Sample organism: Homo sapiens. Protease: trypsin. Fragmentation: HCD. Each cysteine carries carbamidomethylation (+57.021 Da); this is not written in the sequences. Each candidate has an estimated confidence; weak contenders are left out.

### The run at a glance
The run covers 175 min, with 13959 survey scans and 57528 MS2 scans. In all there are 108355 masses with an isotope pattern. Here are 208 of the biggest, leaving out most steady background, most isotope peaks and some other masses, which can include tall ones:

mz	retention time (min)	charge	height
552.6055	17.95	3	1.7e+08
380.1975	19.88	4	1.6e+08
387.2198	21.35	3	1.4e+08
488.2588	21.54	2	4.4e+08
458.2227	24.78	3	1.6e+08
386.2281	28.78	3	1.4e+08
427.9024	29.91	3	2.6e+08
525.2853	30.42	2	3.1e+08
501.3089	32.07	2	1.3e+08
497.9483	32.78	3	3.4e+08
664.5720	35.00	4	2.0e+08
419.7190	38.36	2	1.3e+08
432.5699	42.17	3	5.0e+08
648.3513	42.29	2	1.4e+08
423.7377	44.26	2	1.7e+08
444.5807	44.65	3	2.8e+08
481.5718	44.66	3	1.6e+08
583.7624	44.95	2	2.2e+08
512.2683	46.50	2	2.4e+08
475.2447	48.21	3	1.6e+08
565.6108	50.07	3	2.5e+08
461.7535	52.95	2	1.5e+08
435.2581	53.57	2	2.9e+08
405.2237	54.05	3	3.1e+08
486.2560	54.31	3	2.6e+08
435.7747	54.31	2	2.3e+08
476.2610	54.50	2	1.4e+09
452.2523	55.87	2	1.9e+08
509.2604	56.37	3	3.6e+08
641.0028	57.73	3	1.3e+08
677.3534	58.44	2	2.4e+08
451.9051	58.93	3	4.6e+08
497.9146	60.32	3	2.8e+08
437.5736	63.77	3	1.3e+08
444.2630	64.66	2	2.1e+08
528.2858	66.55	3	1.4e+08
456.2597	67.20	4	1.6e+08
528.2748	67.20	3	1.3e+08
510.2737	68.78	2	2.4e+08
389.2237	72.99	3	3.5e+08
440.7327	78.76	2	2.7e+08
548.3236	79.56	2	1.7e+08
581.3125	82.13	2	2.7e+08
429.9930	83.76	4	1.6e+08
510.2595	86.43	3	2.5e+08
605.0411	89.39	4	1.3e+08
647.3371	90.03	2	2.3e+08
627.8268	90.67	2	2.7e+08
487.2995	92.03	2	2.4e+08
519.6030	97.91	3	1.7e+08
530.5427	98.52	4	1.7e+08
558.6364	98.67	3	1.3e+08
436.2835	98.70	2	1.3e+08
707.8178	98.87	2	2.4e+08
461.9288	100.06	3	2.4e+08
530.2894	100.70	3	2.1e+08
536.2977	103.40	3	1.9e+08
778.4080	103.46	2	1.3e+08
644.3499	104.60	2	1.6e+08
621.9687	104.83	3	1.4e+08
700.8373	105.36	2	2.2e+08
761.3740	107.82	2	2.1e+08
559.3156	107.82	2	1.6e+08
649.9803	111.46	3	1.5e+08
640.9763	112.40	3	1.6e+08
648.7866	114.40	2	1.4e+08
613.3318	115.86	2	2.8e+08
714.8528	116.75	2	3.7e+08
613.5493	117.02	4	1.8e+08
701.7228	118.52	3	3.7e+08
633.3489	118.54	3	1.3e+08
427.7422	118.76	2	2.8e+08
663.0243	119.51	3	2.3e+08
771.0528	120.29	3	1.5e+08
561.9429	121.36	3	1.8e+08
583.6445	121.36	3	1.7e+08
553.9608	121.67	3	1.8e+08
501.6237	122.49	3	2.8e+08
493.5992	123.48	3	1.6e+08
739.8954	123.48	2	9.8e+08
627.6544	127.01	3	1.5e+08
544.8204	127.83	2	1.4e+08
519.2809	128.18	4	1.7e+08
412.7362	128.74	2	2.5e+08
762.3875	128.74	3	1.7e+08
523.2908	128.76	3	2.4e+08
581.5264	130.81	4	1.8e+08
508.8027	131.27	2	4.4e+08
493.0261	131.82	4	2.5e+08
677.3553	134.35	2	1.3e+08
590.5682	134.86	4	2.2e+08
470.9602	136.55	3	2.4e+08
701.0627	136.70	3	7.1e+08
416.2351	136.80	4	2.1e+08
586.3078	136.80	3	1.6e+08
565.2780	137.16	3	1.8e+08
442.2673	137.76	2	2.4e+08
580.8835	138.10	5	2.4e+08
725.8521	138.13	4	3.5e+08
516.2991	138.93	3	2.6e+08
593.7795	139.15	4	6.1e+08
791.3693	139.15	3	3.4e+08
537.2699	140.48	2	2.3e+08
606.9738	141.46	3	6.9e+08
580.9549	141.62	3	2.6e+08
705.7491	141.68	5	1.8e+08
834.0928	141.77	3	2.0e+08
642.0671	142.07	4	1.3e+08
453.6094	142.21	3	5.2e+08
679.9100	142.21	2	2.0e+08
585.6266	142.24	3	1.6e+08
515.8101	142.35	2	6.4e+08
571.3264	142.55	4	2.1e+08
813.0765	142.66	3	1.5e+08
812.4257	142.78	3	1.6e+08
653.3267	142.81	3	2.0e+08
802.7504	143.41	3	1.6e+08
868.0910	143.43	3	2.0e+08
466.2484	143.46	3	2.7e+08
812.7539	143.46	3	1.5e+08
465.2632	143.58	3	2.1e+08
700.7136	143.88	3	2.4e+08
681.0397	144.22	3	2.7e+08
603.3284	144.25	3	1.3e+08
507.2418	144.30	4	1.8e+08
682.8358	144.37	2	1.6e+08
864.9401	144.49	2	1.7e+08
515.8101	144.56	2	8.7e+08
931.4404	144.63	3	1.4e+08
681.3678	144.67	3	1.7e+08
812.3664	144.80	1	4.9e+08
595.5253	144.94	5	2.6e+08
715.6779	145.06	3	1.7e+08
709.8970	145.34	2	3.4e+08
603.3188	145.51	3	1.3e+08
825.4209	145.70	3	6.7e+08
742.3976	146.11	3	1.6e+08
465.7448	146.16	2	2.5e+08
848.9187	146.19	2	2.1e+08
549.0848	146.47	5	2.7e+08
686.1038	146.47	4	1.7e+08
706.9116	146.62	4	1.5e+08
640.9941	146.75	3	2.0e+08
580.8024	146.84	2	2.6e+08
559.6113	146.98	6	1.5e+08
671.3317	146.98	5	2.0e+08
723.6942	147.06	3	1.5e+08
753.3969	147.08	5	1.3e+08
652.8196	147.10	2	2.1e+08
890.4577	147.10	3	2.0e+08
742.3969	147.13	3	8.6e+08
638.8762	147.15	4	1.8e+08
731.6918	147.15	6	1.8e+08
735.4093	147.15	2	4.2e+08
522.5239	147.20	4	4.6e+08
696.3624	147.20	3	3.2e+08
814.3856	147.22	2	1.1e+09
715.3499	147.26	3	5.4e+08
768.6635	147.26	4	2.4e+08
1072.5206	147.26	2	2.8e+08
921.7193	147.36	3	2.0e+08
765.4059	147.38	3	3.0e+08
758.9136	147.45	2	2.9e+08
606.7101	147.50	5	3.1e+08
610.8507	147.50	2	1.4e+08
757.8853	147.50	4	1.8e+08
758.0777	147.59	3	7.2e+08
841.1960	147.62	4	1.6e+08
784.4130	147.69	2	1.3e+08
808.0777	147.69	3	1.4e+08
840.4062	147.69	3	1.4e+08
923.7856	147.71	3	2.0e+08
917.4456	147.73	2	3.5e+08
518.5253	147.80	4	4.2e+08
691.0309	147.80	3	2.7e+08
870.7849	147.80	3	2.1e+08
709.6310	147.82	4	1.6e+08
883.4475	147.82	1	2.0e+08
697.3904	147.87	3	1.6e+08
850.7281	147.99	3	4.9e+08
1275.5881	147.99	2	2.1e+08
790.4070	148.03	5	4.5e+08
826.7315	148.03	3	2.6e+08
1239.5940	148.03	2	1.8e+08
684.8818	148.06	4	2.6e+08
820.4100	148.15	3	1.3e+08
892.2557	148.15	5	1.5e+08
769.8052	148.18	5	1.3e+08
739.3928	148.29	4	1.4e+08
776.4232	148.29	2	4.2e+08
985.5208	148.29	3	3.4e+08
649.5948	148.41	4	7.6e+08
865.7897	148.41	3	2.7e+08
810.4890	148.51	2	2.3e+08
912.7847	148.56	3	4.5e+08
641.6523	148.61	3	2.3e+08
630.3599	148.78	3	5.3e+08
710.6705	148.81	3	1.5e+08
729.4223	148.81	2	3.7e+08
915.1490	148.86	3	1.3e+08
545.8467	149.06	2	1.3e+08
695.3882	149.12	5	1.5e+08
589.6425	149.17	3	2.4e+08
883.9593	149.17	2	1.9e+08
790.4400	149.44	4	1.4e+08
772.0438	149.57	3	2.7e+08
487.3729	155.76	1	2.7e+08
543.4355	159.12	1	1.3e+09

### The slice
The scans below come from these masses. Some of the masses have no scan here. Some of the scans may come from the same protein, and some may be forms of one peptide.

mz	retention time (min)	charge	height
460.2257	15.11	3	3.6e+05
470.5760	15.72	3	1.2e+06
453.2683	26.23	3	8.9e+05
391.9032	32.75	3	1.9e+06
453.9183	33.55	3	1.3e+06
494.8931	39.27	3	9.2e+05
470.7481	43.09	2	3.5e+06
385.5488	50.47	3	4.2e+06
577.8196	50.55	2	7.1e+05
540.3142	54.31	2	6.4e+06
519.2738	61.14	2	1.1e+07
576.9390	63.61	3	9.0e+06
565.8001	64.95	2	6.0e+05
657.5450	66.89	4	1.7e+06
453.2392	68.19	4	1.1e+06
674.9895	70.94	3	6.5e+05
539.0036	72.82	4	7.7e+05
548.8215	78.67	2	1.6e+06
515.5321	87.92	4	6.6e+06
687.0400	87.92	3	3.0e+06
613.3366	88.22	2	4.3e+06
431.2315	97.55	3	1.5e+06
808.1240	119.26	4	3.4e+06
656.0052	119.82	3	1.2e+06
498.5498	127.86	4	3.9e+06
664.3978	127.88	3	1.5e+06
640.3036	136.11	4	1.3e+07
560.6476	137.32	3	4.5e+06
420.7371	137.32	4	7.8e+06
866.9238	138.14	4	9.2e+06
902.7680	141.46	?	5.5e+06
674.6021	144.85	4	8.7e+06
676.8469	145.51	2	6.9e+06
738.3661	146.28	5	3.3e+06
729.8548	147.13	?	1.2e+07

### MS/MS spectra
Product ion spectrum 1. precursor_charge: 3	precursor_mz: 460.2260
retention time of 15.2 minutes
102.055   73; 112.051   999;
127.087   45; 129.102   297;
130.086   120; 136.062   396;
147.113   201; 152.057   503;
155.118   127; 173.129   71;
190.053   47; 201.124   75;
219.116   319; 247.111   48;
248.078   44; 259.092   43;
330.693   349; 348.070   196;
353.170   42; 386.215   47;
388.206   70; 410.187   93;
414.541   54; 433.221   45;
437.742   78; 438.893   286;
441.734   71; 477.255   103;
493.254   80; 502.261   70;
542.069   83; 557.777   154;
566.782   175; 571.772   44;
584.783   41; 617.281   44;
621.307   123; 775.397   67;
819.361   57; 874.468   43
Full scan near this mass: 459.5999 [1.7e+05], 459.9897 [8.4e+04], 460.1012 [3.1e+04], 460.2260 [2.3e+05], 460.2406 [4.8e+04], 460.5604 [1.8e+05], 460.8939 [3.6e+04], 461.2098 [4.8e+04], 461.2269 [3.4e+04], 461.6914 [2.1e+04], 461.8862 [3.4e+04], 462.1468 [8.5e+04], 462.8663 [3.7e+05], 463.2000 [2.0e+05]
Annotation:
- 147.11: y1 +K
- 330.69: y6++
- 775.40: y7 +D
- 388.21: y7++
- 874.47: y8 +V
- 437.74: y8++
- 502.26: y9++ +E
- 566.78: y10++ +E
- 247.11: b2 +M(+15.99)V
- 129.10: y1-H2O
- 130.09: y1-NH3
- 493.25: y9-H2O++
- 557.78: y10-H2O++
- 219.12: a2
- 438.89: precursor-CH4SO+++
- 386.22: internal GRAT
- 102.06: immonium E
Peptide: M(+15.99)VEEVDGRATQK
Conf.: very high, 99%

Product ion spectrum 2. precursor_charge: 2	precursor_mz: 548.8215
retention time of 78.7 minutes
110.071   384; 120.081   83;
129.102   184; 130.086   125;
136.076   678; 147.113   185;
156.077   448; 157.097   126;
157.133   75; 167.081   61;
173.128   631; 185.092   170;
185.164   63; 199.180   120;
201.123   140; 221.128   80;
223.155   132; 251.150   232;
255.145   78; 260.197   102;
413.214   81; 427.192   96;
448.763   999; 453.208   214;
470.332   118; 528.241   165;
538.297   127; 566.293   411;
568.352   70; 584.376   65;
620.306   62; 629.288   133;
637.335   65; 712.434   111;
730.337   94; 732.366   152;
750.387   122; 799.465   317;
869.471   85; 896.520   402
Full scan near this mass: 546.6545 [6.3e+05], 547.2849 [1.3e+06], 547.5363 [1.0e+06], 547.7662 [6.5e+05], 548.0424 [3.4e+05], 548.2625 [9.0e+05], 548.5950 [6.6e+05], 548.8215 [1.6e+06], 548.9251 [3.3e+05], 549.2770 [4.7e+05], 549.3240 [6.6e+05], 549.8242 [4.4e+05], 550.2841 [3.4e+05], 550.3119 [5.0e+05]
Annotation:
- 147.11: y1 +K
- 260.20: y2 +L
- 470.33: y4 +PI
- 584.38: y5 +N
- 712.43: y6 +Q
- 799.47: y7 +S
- 896.52: y8 +P
- 448.76: y8++
- 201.12: b2 +SL
- 129.10: y1-H2O
- 130.09: y1-NH3
- 173.13: a2
- 157.10: internal PS-CO
- 167.08: internal PS-H2O
- 185.09: internal PS
- 427.19: internal PSQN
Peptide: SLPSQNPILK
Conf.: very high, 99%

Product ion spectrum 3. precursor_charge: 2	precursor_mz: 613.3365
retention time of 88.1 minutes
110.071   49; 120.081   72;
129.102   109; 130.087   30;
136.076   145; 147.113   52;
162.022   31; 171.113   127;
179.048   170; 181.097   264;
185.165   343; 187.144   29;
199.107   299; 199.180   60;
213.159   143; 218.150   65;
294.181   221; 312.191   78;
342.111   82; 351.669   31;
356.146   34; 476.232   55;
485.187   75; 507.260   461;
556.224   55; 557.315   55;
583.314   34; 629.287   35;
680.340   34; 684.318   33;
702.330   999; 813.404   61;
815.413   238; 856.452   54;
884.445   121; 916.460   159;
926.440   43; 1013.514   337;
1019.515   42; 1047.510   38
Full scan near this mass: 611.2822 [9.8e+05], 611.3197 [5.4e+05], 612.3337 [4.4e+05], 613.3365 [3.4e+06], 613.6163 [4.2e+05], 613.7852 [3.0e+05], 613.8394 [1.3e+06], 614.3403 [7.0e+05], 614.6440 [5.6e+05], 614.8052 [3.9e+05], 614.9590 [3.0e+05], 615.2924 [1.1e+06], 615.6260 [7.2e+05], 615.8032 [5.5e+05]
Annotation:
- 147.11: y1 +K
- 218.15: y2 +A
- 476.23: y4 +EE
- 702.33: y6 +PE
- 351.67: y6++
- 815.41: y7 +I
- 916.46: y8 +T
- 1013.51: y9 +P
- 507.26: y9++
- 213.16: b2 +VL
- 129.10: y1-H2O
- 130.09: y1-NH3
- 684.32: y6-H2O
- 185.17: a2
- 171.11: internal PT-CO
- 181.10: internal PT-H2O
- 199.11: internal PT
- 294.18: internal LPT-H2O
- 312.19: internal LPT
- 356.15: internal PEE
- 485.19: internal PEEE
- 556.22: internal PEEEA
Peptide: VLPTIPEEEAK
Conf.: very high, 99%

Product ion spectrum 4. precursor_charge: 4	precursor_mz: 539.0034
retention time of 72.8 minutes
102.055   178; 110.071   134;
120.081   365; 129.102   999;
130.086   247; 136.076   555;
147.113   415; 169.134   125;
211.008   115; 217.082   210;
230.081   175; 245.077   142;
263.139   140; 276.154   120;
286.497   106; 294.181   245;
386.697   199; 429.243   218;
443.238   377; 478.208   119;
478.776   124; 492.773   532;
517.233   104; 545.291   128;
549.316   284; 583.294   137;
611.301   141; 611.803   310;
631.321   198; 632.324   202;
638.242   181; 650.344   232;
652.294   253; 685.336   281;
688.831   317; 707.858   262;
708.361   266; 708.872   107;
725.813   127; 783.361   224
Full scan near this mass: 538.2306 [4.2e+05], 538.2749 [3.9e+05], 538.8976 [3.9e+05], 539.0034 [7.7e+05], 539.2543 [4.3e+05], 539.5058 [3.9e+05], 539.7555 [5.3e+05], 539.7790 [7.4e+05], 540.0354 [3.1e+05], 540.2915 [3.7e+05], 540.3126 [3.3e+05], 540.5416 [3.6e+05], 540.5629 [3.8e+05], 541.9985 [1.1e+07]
Annotation:
- 147.11: y1 +K
- 276.15: y2 +E
- 638.24: y5 +CSD
- 386.70: b6++
- 443.24: b7++ +I
- 492.77: b8++ +V
- 549.32: b9++ +L
- 650.34: b11++ +SD
- 707.86: b12++ +D
- 129.10: y1-H2O
- 130.09: y1-NH3
- 102.06: immonium E
- 708.36: b12++ isotope
Peptide: RREAVCIVLSDDTCSDEK
Conf.: very high, 99%

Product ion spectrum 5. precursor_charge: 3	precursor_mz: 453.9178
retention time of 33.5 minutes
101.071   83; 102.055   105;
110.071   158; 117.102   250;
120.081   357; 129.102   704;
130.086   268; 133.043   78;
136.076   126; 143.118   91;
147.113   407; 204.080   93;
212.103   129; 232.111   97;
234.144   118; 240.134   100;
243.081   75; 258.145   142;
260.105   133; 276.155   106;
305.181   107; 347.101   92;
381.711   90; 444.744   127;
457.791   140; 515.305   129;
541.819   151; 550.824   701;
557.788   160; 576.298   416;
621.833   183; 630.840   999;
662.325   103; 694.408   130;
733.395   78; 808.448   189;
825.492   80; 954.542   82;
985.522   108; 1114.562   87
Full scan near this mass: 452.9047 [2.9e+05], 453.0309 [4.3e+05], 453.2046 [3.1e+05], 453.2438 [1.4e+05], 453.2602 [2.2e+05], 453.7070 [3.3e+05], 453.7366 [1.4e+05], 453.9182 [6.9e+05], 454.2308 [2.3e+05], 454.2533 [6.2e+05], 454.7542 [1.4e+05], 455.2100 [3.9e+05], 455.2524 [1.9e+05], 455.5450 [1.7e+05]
Annotation:
- 147.11: y1 +K
- 276.16: y2 +E
- 457.79: y8++
- 515.31: y9++ +D
- 550.82: y10++ +A
- 630.84: y11++ +C
- 260.11: b2 +VC
- 129.10: y1-H2O
- 130.09: y1-NH3
- 258.15: y2-H2O
- 541.82: y10-H2O++
- 621.83: y11-H2O++
- 232.11: a2
- 347.10: internal CAD
- 102.06: immonium E
- 133.04: immonium C(cam)
Peptide: VCADLIRGAKEK
Conf.: very high, 99%

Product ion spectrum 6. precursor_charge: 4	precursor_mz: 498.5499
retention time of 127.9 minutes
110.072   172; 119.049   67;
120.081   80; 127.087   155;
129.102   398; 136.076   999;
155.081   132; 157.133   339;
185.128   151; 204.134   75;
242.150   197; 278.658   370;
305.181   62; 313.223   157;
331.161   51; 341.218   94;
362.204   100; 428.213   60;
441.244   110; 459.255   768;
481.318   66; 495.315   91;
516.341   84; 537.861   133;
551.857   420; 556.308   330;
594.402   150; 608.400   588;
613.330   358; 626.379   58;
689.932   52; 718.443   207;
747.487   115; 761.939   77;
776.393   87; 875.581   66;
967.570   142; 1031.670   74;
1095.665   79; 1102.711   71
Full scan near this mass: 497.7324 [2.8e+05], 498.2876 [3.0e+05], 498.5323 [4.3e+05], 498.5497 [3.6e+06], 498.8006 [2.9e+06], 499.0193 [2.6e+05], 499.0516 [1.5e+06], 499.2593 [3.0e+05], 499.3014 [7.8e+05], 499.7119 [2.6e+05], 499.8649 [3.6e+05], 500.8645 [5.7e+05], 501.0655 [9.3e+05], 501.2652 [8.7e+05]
Annotation:
- 204.13: y2 +GK
- 305.18: y3 +T
- 362.20: y4 +G
- 459.26: y5 +P
- 556.31: y6 +P
- 278.66: y6++
- 613.33: y7 +G
- 776.39: y8 +Y
- 761.94: y15++
- 185.13: b2 +AI
- 242.15: b3 +G
- 341.22: b4 +V
- 495.32: b10++
- 1102.71: b11 +L
- 551.86: b11++
- 608.40: b12++ +L
- 689.93: b13++ +Y
- 718.44: b14++ +G
- 129.10: y1-H2O
- 441.24: y5-H2O
- 157.13: a2
- 313.22: a4
- 127.09: internal GP-CO
- 155.08: internal GP
- 136.08: immonium Y
Peptide: AIGVKPPRGILLYGPPGTGK
Conf.: very high, 99%

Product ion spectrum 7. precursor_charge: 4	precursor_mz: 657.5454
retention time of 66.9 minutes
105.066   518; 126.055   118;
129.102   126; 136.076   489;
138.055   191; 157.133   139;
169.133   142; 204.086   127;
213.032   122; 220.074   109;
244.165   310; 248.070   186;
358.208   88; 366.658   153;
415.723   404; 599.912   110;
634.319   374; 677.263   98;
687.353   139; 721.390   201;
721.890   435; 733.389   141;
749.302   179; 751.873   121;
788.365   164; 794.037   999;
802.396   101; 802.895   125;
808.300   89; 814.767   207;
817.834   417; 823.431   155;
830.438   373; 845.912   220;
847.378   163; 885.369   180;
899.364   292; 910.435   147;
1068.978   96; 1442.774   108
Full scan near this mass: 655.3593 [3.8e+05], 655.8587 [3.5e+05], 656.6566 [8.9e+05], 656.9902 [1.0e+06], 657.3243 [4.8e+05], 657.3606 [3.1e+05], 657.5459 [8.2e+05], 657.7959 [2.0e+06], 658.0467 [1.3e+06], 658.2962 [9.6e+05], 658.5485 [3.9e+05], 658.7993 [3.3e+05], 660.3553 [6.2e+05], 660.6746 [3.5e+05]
Annotation:
- 244.17: y2 +PK
- 358.21: y3 +N
- 634.32: y5 +FE
- 733.39: y6 +V
- 830.44: y7 +P
- 415.72: y7++
- 687.35: y11++
- 751.87: y12++ +E
- 802.40: y13++ +T
- 845.91: y14++ +S
- 910.44: y15++ +E
- 794.04: y20+++
- 847.38: y21+++ +C
- 248.07: b2 +SC
- 677.26: b6
- 808.30: b7 +M
- 749.30: b13++
- 817.83: b14++ +H
- 899.36: b15++ +Y
- 599.91: b15+++
- 129.10: y1-H2O
- 220.07: a2
- 136.08: immonium Y
- 802.90: y13++ isotope
Peptide: SCSDRAMESTESRHYPVFENPK
Conf.: very high, 99%

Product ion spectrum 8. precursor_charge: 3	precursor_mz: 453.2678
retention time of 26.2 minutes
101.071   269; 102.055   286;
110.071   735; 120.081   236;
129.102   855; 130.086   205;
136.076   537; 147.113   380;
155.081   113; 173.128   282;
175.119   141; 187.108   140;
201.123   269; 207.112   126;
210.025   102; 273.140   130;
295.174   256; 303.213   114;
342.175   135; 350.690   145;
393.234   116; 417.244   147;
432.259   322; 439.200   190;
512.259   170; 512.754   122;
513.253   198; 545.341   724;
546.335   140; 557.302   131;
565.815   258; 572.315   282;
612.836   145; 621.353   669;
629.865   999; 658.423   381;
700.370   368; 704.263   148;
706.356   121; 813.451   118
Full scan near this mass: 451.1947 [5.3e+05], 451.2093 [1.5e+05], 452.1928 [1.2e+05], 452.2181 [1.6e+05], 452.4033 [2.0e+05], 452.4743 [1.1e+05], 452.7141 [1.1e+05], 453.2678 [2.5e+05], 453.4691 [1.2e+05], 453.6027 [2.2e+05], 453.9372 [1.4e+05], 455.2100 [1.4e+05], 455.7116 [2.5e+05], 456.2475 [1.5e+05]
Annotation:
- 147.11: y1 +K
- 303.21: y2 +R
- 432.26: y3 +E
- 545.34: y4 +L
- 658.42: y5 +L
- 629.87: y10++
- 187.11: b2 +VS
- 572.32: b5 +RTQ
- 700.37: b6 +Q
- 350.69: b6++
- 813.45: b7 +L
- 129.10: y1-H2O
- 130.09: y1-NH3
- 621.35: y10-NH3++
- 342.18: b6-NH3++
- 101.07: immonium Q
- 102.06: immonium E
Peptide: VSRTQQLLERK
Conf.: very high, 99%

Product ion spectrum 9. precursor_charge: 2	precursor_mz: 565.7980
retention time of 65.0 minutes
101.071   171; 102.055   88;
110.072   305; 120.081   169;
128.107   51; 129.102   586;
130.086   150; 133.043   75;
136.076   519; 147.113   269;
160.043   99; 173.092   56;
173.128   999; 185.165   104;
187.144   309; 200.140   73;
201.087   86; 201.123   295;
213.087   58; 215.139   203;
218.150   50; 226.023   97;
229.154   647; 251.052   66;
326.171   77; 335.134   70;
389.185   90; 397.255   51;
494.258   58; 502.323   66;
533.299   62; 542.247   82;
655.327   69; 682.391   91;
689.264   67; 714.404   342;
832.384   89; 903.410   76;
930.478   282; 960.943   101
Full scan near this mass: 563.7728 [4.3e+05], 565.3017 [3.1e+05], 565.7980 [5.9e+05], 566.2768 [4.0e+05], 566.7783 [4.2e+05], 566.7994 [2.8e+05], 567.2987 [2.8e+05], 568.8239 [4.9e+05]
Annotation:
- 147.11: y1 +K
- 502.32: y4 +LIE
- 714.40: y6 +PD
- 930.48: y8 +TD
- 201.12: b2 +TV
- 129.10: y1-H2O
- 130.09: y1-NH3
- 173.13: a2
- 326.17: internal PDL
- 102.06: immonium E
Peptide: TVTDPDLIEK
Conf.: moderate, 75%

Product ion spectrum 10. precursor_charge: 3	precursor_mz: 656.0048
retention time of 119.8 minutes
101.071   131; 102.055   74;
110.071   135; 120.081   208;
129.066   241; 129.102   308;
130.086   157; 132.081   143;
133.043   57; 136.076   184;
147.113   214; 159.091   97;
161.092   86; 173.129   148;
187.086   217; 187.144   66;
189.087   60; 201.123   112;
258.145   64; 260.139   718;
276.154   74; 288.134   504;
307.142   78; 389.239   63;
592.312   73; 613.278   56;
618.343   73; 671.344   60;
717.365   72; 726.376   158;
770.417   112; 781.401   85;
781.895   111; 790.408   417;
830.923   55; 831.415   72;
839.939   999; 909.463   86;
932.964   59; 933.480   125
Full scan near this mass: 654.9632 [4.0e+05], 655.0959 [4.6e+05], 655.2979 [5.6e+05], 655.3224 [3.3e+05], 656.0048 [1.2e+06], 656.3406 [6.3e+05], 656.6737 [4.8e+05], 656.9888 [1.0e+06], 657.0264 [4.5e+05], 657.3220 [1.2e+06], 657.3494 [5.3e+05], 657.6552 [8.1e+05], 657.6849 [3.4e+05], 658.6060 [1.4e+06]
Annotation:
- 147.11: y1 +K
- 276.15: y2 +E
- 389.24: y3 +L
- 618.34: y5 +TQ
- 909.46: y7 +YQ
- 726.38: y12++
- 790.41: y13++ +Q
- 839.94: y14++ +V
- 288.13: b2 +TW
- 129.10: y1-H2O
- 130.09: y1-NH3
- 258.15: y2-H2O
- 717.37: y12-H2O++
- 781.40: y13-H2O++
- 781.90: y13-NH3++
- 260.14: a2
- 101.07: immonium Q
- 102.06: immonium E
- 136.08: immonium Y
- 159.09: immonium W
Peptide: TWVQTRLGDYQTQLEK
Conf.: very high, 99%

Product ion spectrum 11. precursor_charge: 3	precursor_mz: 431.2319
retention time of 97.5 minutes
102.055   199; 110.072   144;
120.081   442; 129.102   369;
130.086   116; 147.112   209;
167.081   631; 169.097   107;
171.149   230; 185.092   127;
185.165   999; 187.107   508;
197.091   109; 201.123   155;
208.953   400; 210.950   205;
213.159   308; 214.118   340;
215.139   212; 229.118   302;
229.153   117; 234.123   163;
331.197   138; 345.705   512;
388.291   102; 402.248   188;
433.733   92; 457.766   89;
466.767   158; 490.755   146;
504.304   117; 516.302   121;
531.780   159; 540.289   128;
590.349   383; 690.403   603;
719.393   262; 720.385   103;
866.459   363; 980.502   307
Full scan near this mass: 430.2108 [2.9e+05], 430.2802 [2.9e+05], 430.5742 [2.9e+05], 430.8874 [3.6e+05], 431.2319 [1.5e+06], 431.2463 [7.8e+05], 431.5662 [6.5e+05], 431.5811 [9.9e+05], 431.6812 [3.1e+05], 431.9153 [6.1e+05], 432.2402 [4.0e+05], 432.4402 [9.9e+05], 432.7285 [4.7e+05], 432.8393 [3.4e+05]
Annotation:
- 187.11: y2 +PA
- 690.40: y6
- 345.71: y6++
- 402.25: y7++ +L
- 466.77: y8++ +E
- 516.30: y9++ +V
- 169.10: y2-H2O
- 457.77: y8-H2O++
- 102.06: a1
- 504.30: internal PLRH
- 110.07: immonium H
Peptide: EMVELPLRHPA
Conf.: very high, 99%

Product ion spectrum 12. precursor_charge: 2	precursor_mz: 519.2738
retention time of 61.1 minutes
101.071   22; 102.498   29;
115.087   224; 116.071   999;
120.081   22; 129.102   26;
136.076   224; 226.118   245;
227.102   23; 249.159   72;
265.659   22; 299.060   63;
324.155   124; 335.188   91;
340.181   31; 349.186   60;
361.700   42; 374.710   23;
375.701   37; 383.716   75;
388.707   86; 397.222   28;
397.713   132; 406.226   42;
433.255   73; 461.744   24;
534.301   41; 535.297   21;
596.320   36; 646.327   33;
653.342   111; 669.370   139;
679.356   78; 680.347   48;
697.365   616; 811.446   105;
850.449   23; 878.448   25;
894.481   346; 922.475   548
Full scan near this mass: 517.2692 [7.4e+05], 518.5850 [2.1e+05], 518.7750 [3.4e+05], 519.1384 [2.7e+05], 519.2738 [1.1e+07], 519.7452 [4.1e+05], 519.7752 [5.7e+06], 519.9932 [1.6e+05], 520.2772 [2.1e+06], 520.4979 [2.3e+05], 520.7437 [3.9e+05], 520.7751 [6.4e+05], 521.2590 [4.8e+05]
Annotation:
- 116.07: y1 +P
- 433.26: b3 +YLR
- 596.32: b4 +Y
- 697.37: b5 +T
- 349.19: b5++
- 397.71: b6++ +P
- 922.48: b7 +Q
- 461.74: b7++
- 226.12: y2-H2O
- 227.10: y2-NH3
- 324.16: y3-NH3
- 679.36: b5-H2O
- 340.18: b5-H2O++
- 388.71: b6-H2O++
- 249.16: a2
- 669.37: a5
- 894.48: a7
- 534.30: internal LRYT
- 101.07: immonium Q
- 136.08: immonium Y
Peptide: YLRYTPQP
Conf.: very high, 98%

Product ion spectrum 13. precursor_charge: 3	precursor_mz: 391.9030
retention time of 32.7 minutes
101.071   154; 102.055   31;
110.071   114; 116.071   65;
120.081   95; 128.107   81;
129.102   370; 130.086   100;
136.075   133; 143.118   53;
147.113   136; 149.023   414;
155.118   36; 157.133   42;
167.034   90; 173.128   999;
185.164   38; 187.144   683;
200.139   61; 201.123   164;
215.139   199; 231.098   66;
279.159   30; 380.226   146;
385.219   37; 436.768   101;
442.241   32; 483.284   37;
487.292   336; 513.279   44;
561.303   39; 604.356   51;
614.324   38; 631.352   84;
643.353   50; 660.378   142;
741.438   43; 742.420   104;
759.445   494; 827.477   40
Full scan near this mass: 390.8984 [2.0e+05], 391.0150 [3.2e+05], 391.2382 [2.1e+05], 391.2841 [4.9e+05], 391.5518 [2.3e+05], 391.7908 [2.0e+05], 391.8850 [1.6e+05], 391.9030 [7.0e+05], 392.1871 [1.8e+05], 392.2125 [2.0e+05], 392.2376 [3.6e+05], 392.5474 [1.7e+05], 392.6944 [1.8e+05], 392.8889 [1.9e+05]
Annotation:
- 147.11: y1 +K
- 660.38: y6
- 759.45: y7 +V
- 380.23: y7++
- 436.77: y8++ +I
- 487.29: y9++ +T
- 201.12: b2 +TV
- 129.10: y1-H2O
- 130.09: y1-NH3
- 643.35: y6-NH3
- 741.44: y7-H2O
- 742.42: y7-NH3
- 173.13: a2
- 187.14: internal TI-CO
- 215.14: internal TI
Peptide: TVTIVVRGSNK
Conf.: very high, 99%

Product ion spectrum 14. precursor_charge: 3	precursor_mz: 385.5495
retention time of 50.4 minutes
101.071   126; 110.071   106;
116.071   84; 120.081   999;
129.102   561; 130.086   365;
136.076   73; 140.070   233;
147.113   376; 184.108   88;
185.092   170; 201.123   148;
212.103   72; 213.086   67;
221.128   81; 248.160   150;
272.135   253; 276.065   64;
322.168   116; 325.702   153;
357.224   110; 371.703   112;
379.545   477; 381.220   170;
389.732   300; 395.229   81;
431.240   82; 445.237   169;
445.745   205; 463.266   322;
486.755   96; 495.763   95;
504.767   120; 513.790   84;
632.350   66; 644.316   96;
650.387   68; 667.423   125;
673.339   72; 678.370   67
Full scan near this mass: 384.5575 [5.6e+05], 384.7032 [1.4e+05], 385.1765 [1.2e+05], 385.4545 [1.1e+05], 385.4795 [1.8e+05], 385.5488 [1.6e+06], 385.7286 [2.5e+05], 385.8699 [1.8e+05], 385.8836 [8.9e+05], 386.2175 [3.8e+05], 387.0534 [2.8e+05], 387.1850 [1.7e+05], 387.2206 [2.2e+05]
Annotation:
- 147.11: y1 +K
- 248.16: y2 +T
- 395.23: y3 +F
- 325.70: y5++ +RV
- 389.73: y6++ +Q
- 463.27: y7++ +F
- 513.79: y8++ +T
- 504.77: b8++
- 129.10: y1-H2O
- 130.09: y1-NH3
- 116.07: y2-NH3++
- 381.22: y6-NH3++
- 212.10: b2-H2O
- 213.09: b2-NH3
- 644.32: b5-NH3
- 322.17: b5-H2O++
- 371.70: b6-H2O++
- 445.24: b7-H2O++
- 495.76: b8-H2O++
- 101.07: a1
- 379.55: precursor-H2O+++
- 120.08: immonium F
Peptide: QTFQRVFTK
Conf.: very high, 99%

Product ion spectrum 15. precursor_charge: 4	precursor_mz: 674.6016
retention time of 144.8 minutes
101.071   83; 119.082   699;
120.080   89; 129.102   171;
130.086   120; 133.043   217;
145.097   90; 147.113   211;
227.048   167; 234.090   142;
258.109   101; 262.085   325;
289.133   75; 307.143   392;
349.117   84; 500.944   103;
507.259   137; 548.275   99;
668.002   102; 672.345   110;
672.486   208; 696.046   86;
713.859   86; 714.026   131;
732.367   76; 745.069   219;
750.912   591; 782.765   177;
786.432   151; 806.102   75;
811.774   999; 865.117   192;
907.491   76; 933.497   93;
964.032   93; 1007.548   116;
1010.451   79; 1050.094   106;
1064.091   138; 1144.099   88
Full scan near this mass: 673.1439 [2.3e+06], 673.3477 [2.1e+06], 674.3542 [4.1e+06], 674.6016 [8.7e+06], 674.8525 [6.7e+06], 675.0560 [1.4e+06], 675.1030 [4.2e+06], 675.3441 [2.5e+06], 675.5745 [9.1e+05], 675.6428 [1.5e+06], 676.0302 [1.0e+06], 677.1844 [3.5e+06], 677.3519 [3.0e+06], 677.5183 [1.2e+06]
Annotation:
- 147.11: y1 +K
- 307.14: y2 +C
- 507.26: y4 +SL
- 750.91: y13++
- 500.94: y13+++
- 786.43: y14++ +A
- 696.05: y18+++
- 745.07: y19+++ +F
- 782.77: y20+++ +L
- 811.77: y21+++ +S
- 865.12: y22+++ +C
- 262.09: b2 +TC
- 349.12: b3 +S
- 1010.45: b8
- 129.10: y1-H2O
- 130.09: y1-NH3
- 289.13: y2-H2O
- 234.09: a2
- 120.08: immonium F
- 133.04: immonium C(cam)
Peptide: TCSLFMRNIAPNISRAEIISLCK selected as M+1
Conf.: very high, 98%

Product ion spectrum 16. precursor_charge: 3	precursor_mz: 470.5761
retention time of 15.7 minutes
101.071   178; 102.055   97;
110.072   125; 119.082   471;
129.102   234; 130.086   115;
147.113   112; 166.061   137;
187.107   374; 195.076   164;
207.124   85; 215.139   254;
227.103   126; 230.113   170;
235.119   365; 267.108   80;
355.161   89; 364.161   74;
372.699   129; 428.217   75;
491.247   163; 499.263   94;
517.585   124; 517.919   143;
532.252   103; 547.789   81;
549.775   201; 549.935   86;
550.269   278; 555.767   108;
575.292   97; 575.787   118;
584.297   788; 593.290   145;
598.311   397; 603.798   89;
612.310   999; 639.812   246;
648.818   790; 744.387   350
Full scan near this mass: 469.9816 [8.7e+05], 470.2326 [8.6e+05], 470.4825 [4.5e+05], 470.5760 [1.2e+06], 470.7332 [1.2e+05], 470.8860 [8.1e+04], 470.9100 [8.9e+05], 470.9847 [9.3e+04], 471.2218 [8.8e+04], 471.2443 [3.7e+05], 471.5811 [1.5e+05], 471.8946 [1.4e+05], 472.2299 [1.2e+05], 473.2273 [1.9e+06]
Annotation:
- 187.11: y2 +PA
- 584.30: y10++
- 648.82: y11++ +E
- 499.26: b8++
- 547.79: b9++ +P
- 612.31: b10++ +E
- 575.29: y10-H2O++
- 575.79: y10-NH3++
- 639.81: y11-H2O++
- 603.80: b10-NH3++
- 215.14: a2
- 227.10: internal PE
- 101.07: immonium Q
- 102.06: immonium E
Peptide: LENRQEARPEPA
Conf.: high, 85%

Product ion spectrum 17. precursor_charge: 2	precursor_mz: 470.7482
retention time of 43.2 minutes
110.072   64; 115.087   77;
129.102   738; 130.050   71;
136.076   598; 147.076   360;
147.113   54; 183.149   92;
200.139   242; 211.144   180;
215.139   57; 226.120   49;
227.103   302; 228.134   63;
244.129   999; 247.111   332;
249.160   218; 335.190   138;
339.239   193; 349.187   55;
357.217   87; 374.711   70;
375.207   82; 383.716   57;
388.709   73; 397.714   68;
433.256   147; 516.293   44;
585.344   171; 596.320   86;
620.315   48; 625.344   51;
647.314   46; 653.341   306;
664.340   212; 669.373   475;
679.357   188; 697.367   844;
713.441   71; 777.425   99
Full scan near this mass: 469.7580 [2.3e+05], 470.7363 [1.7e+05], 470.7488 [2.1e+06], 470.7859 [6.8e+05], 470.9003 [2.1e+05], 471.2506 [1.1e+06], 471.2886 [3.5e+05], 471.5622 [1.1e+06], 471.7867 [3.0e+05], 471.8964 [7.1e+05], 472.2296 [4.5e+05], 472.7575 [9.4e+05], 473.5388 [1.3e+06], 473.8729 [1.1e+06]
Relative to scan 12, this peptide measures about 97.05 Da lighter. Shared peaks include that scan's b3, b4, b5, b5++ and b6++.
Annotation:
- 147.08: y1 +Q
- 244.13: y2 +P
- 664.34: y5 +RYT
- 777.43: y6 +L
- 433.26: b3 +YLR
- 596.32: b4 +Y
- 697.37: b5 +T
- 349.19: b5++
- 397.71: b6++ +P
- 130.05: y1-NH3
- 226.12: y2-H2O
- 227.10: y2-NH3
- 647.31: y5-NH3
- 679.36: b5-H2O
- 388.71: b6-H2O++
- 249.16: a2
- 669.37: a5
- 136.08: immonium Y
Peptide: YLRYTPQ
Conf.: very high, 99%

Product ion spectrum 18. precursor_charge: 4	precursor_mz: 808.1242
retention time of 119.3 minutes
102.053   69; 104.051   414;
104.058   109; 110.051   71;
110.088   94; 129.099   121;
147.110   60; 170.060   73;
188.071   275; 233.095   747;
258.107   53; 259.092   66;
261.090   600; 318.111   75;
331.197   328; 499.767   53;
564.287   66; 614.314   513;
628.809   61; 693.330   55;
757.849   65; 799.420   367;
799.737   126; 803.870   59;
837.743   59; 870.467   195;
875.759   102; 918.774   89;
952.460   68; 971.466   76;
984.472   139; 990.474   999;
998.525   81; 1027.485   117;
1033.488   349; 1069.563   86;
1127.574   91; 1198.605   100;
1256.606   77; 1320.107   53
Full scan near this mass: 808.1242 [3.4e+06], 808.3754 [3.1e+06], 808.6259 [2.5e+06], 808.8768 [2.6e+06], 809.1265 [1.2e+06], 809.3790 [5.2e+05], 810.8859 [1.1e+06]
Annotation:
- 331.20: y3 +PSK
- 614.31: y6 +PGE
- 870.47: y9 +AGK
- 998.53: y10 +Q
- 499.77: y10++
- 1127.57: y11 +E
- 564.29: y11++
- 1256.61: y12 +E
- 628.81: y12++
- 693.33: y13++ +E
- 757.85: y14++ +E
- 1198.61: y21++
- 837.74: y22+++ +D
- 875.76: y23+++ +N
- 918.77: y24+++ +E
- 952.46: y25+++ +T
- 971.47: y26+++ +G
- 990.47: y27+++ +G
- 1033.49: y28+++ +E
- 261.09: b2 +ME
- 318.11: b3 +G
- 233.10: a2
- 803.87: precursor-NH3++++
- 258.11: internal EQ
- 259.09: internal EE
- 104.05: immonium M
Peptide: MEGGTENDLRILEQEEEEEQAGKPGEPSK
Conf.: very high, 99%

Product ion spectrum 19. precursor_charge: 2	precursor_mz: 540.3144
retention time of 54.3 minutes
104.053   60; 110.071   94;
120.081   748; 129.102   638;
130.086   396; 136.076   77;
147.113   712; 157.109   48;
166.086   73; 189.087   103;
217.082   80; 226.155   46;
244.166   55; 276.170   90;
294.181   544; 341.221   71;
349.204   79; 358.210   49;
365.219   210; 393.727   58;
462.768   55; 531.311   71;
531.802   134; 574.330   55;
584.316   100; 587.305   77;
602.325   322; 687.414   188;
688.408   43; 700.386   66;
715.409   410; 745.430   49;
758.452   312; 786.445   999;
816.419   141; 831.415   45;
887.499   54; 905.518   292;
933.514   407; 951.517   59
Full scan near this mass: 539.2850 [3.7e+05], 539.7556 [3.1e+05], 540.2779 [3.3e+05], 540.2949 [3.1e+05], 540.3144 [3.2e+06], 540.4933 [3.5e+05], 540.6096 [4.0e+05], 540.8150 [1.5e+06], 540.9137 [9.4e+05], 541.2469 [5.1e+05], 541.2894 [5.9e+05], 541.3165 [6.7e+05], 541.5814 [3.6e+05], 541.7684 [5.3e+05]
Annotation:
- 147.11: y1 +K
- 294.18: y2 +F
- 365.22: y3 +A
- 602.33: b6
- 715.41: b7 +I
- 358.21: b7++
- 786.45: b8 +A
- 393.73: b8++
- 933.51: b9 +F
- 129.10: y1-H2O
- 130.09: y1-NH3
- 276.17: y2-H2O
- 584.32: b6-H2O
- 349.20: b7-H2O++
- 574.33: a6
- 687.41: a7
- 758.45: a8
- 905.52: a9
- 531.31: precursor-H2O++
- 531.80: precursor-NH3++
- 189.09: internal TS
- 120.08: immonium F
Peptide: RISGTSIAFK
Conf.: high, 90%

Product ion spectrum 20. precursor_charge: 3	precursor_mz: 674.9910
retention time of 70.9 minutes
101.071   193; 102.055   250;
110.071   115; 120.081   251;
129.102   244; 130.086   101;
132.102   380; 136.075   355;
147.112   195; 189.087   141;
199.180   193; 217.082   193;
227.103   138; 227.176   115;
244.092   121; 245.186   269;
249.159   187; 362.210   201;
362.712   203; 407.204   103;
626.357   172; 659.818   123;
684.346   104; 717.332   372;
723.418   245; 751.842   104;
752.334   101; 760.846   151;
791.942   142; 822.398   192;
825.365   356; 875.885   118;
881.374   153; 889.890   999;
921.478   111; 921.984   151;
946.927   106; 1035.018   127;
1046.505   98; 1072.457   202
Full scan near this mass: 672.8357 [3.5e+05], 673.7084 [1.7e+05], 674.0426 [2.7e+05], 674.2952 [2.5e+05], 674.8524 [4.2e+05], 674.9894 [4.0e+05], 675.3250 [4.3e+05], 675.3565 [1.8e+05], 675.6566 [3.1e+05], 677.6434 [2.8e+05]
Annotation:
- 132.10: y1 +L
- 245.19: y2 +L
- 407.20: b3 +YSR
- 659.82: b11++
- 717.33: b12++ +D
- 760.85: b13++ +S
- 825.37: b14++ +E
- 889.89: b15++ +E
- 227.18: y2-H2O
- 751.84: b13-H2O++
- 752.33: b13-NH3++
- 881.37: b15-NH3++
- 189.09: internal SE-CO
- 217.08: internal SE
- 244.09: internal QD
- 101.07: immonium Q
- 102.06: immonium E
- 136.08: immonium Y
Peptide: YSRKPNVGCQQDSEELL
Conf.: high, 90%

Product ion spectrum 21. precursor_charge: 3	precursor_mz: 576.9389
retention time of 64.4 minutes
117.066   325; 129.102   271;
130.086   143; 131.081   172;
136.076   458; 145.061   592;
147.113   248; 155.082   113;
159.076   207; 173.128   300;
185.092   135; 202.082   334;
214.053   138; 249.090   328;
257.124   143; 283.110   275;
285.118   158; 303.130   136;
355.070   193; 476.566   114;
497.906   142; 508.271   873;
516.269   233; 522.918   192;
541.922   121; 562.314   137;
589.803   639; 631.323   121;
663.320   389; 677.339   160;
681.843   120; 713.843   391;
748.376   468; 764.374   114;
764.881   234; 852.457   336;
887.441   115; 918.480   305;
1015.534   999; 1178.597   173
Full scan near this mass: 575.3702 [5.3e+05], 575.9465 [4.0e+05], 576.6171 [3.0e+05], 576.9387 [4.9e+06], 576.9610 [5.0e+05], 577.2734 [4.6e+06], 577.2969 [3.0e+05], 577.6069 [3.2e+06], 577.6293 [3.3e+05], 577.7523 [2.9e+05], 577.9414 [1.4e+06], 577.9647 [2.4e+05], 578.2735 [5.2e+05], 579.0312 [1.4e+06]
Annotation: nothing assigned
Peptide: unidentified

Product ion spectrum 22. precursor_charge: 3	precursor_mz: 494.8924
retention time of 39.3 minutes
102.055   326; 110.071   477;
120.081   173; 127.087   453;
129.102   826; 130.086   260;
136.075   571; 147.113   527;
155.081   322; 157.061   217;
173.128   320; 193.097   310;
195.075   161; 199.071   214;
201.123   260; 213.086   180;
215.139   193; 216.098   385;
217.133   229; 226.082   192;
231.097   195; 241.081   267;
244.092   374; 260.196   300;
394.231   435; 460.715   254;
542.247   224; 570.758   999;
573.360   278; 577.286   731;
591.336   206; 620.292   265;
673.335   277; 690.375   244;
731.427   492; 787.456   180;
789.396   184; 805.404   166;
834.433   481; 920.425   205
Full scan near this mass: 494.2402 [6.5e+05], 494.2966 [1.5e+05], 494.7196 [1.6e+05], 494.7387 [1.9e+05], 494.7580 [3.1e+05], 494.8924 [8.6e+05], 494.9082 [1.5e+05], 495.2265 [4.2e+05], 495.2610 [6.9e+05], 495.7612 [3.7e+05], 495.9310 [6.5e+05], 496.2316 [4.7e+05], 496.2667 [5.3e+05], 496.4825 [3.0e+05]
Annotation:
- 147.11: y1 +K
- 577.29: y5
- 690.38: y6 +I
- 805.40: y7 +D
- 920.43: y8 +D
- 460.72: y8++
- 542.25: y9++ +Y
- 570.76: y10++ +G
- 620.29: y11++ +V
- 244.09: b2 +NE
- 129.10: y1-H2O
- 130.09: y1-NH3
- 226.08: b2-H2O
- 216.10: a2
- 102.06: immonium E
- 136.08: immonium Y
Peptide: NEVGYDDIGGCRK
Conf.: very high, 99%

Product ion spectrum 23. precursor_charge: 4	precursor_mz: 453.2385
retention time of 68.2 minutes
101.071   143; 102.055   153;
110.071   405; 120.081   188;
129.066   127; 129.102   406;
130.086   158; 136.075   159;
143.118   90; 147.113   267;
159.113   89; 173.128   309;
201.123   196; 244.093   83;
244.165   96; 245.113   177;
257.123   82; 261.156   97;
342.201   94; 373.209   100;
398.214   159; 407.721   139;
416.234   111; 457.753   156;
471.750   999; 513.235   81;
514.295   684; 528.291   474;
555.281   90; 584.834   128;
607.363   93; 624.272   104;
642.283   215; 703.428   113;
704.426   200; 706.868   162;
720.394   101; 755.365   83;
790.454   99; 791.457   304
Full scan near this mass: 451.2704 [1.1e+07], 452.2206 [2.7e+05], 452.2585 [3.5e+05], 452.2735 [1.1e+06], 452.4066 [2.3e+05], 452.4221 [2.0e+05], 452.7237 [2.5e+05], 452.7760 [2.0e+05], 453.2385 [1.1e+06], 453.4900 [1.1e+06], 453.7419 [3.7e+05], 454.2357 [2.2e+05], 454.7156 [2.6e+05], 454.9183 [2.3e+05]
Annotation:
- 147.11: y1 +K
- 261.16: y2 +N
- 398.21: y3 +H
- 513.24: y4 +D
- 257.12: y4++
- 642.28: y5 +E
- 755.37: y6 +L
- 342.20: b6++
- 407.72: b7++ +M
- 471.75: b8++ +Q
- 528.29: b9++ +I
- 584.83: b10++ +L
- 706.87: b12++ +ED
- 555.28: b14+++ +HN
- 129.10: y1-H2O
- 130.09: y1-NH3
- 624.27: y5-H2O
- 101.07: immonium Q
- 102.06: immonium E
- 110.07: immonium H
Peptide: GRLEARMQILEDHNK
Conf.: very high, 99%

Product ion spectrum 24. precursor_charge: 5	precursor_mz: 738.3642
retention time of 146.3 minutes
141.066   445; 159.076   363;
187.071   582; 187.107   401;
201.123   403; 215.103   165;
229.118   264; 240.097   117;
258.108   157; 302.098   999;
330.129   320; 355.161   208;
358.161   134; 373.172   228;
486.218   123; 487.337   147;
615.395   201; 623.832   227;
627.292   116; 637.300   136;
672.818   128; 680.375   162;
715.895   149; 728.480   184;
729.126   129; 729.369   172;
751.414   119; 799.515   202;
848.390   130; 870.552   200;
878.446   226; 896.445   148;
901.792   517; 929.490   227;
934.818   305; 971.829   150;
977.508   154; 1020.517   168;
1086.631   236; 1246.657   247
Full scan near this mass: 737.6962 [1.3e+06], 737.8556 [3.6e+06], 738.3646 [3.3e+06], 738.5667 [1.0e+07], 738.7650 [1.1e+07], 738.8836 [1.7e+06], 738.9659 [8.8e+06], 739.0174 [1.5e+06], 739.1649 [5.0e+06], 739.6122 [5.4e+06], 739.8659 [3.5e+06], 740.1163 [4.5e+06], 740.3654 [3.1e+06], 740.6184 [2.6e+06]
Annotation:
- 487.34: y4
- 615.40: y5 +Q
- 728.48: y6 +L
- 799.52: y7 +A
- 870.55: y8 +A
- 1086.63: y10 +SE
- 1246.66: y11 +C
- 623.83: y11++
- 680.38: y12++ +L
- 715.90: y13++ +A
- 751.41: y14++ +A
- 929.49: y18++
- 901.79: y26+++
- 934.82: y27+++ +V
- 977.51: y28+++ +Q
- 1020.52: y29+++ +E
- 187.07: b2 +AD
- 302.10: b3 +D
- 159.08: a2
- 187.11: internal DV-CO
- 201.12: internal DL-CO
- 215.10: internal DV
- 229.12: internal DL
- 240.10: internal EQ-H2O
- 258.11: internal EQ
- 330.13: internal DDV
- 358.16: internal DLE
- 486.22: internal DLEQ
Peptide: ADDVDLEQVANETHGHVGADLAALCSEAALQAIRK
Conf.: very high, 99%

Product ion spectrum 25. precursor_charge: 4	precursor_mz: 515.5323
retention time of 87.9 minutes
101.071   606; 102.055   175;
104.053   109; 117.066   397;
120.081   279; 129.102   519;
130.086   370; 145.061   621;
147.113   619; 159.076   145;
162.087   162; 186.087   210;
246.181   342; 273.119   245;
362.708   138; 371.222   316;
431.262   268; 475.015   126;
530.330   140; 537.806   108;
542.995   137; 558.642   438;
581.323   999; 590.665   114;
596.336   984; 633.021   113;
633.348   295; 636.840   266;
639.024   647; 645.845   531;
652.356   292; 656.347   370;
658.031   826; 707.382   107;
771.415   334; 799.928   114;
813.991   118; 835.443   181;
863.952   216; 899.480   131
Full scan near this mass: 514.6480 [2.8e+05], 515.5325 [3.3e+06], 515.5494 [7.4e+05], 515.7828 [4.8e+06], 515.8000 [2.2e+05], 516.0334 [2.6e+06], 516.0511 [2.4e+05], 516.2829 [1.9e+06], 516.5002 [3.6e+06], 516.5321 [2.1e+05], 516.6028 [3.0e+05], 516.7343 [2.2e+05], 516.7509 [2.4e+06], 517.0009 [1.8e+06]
Annotation:
- 147.11: y1 +K
- 246.18: y2 +V
- 431.26: y4 +GQ
- 530.33: y5 +V
- 537.81: y10++
- 581.32: y11++ +S
- 645.85: y12++ +E
- 558.64: y15+++ +RNL
- 596.34: y16+++ +I
- 639.02: y17+++ +Q
- 658.03: y18+++ +G
- 145.06: b2 +SG
- 273.12: b3 +Q
- 656.35: b6 +IRN
- 129.10: y1-H2O
- 130.09: y1-NH3
- 636.84: y12-H2O++
- 117.07: a2
- 159.08: internal SA
- 186.09: internal GQ
- 101.07: immonium Q
- 102.06: immonium E
- 104.05: immonium M
Peptide: SGQIRNLESARVSMVGQVK
Conf.: very high, 99%

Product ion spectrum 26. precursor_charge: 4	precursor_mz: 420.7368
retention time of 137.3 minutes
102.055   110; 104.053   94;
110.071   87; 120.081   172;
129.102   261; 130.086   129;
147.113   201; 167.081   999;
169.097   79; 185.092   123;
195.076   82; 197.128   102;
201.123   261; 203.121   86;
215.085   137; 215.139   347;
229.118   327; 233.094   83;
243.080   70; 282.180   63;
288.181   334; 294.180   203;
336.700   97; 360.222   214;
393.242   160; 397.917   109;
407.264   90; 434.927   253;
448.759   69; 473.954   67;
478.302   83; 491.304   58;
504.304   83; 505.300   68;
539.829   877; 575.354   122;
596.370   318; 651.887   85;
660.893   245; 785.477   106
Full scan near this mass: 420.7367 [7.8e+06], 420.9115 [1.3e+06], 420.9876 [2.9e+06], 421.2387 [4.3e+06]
Against scan 11, the neutral mass is about 388.24 Da heavier. Moved by the same mass, divided by the ion's charge: scan 11's y2 to 575.35 (y5 here), y6++ to 539.83 (y9++ here), y7++ to 596.37 (y10++ here), y8++ to 660.89 (y11++ here).
Annotation:
- 147.11: y1 +K
- 294.18: y2 +F
- 407.26: y3 +L
- 478.30: y4 +A
- 575.35: y5 +P
- 288.18: y5++
- 491.30: y8++ +LRH
- 539.83: y9++ +P
- 360.22: y9+++
- 596.37: y10++ +L
- 397.92: y10+++
- 660.89: y11++ +E
- 473.95: y12+++ +V
- 129.10: y1-H2O
- 130.09: y1-NH3
- 651.89: y11-H2O++
- 243.08: b2-H2O
- 102.06: a1
- 233.09: a2
- 169.10: internal PA
- 201.12: internal VE-CO
- 229.12: internal VE
- 282.18: internal PAL
- 504.30: internal PLRH
- 104.05: immonium M
- 110.07: immonium H
- 120.08: immonium F
Peptide: EMVELPLRHPALFK
Conf.: very high, 99%

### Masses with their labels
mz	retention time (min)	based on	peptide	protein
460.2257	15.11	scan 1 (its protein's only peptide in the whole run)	M(+15.99)VEEVDGRATQK	PTPRD (rests on one peptide)
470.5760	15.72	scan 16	LENRQEARPEPA	ADAR
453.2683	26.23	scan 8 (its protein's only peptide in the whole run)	VSRTQQLLERK	MRPL38 (rests on one peptide)
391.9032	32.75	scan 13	TVTIVVRGSNK	CCT4
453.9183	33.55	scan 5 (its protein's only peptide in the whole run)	VCADLIRGAKEK	RPS20 (rests on one peptide)
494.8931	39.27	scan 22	NEVGYDDIGGCRK	VCP
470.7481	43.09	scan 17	YLRYTPQ	PRDX6
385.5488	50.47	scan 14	QTFQRVFTK	SEC23A
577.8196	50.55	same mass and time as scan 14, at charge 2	QTFQRVFTK	SEC23A
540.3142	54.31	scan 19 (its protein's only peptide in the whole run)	RISGTSIAFK	MARK1 (or a close relative) (rests on one peptide)
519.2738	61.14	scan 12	YLRYTPQP	PRDX6
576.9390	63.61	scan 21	no label	-
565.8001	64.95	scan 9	TVTDPDLIEK (uncertain)	UBA6, if the peptide is right
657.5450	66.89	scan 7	SCSDRAMESTESRHYPVFENPK	ADAR
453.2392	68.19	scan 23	GRLEARMQILEDHNK	UTRN (or a close relative)
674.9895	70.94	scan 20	YSRKPNVGCQQDSEELL	UBA6
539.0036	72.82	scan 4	RREAVCIVLSDDTCSDEK	VCP
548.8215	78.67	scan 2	SLPSQNPILK	SRRT
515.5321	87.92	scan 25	SGQIRNLESARVSMVGQVK	PPME1
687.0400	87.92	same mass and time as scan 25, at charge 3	SGQIRNLESARVSMVGQVK	PPME1
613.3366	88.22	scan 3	VLPTIPEEEAK	PRDX6
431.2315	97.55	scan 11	EMVELPLRHPA	VCP
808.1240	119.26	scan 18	MEGGTENDLRILEQEEEEEQAGKPGEPSK	SRRT
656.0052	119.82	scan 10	TWVQTRLGDYQTQLEK	UTRN
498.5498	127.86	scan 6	AIGVKPPRGILLYGPPGTGK	VCP
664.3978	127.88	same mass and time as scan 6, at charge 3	AIGVKPPRGILLYGPPGTGK	VCP
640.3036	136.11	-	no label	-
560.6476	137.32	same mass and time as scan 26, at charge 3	EMVELPLRHPALFK	VCP
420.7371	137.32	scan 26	EMVELPLRHPALFK	VCP
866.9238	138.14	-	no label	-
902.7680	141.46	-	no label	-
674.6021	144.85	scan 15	TCSLFMRNIAPNISRAEIISLCK selected as M+1	SRRT
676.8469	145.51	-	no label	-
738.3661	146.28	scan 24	ADDVDLEQVANETHGHVGADLAALCSEAALQAIRK	VCP
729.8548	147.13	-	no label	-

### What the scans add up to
- Scans 2, 15 and 18: 3 peptides of Serrate RNA effector molecule homolog (SRRT, Q9BXP5). These scans cover residues 257-285, 420-442 and 550-559 of its 876 residues.
- Scans 3, 12 and 17: 3 peptides of Peroxiredoxin-6 (PRDX6, P30041). These scans cover residues 189-199 and 217-224 of its 224 residues.
- Scans 4, 6, 11, 22, 24 and 26: 6 peptides of Transitional endoplasmic reticulum ATPase (VCP, P55072). These scans cover residues 64-81, 199-211, 218-251 and 391-425 of its 806 residues.
- Scans 7 and 16: 2 peptides of Double-stranded RNA-specific adenosine deaminase (ADAR, P55265). These scans cover residues 419-430 and 975-996 of its 1226 residues.
- Scans 10 and 23: 2 peptides of Utrophin (UTRN, P46939). These scans cover residues 1093-1108 and 3326-3340 of its 3433 residues. 1 of the peptides could also come from a close relative.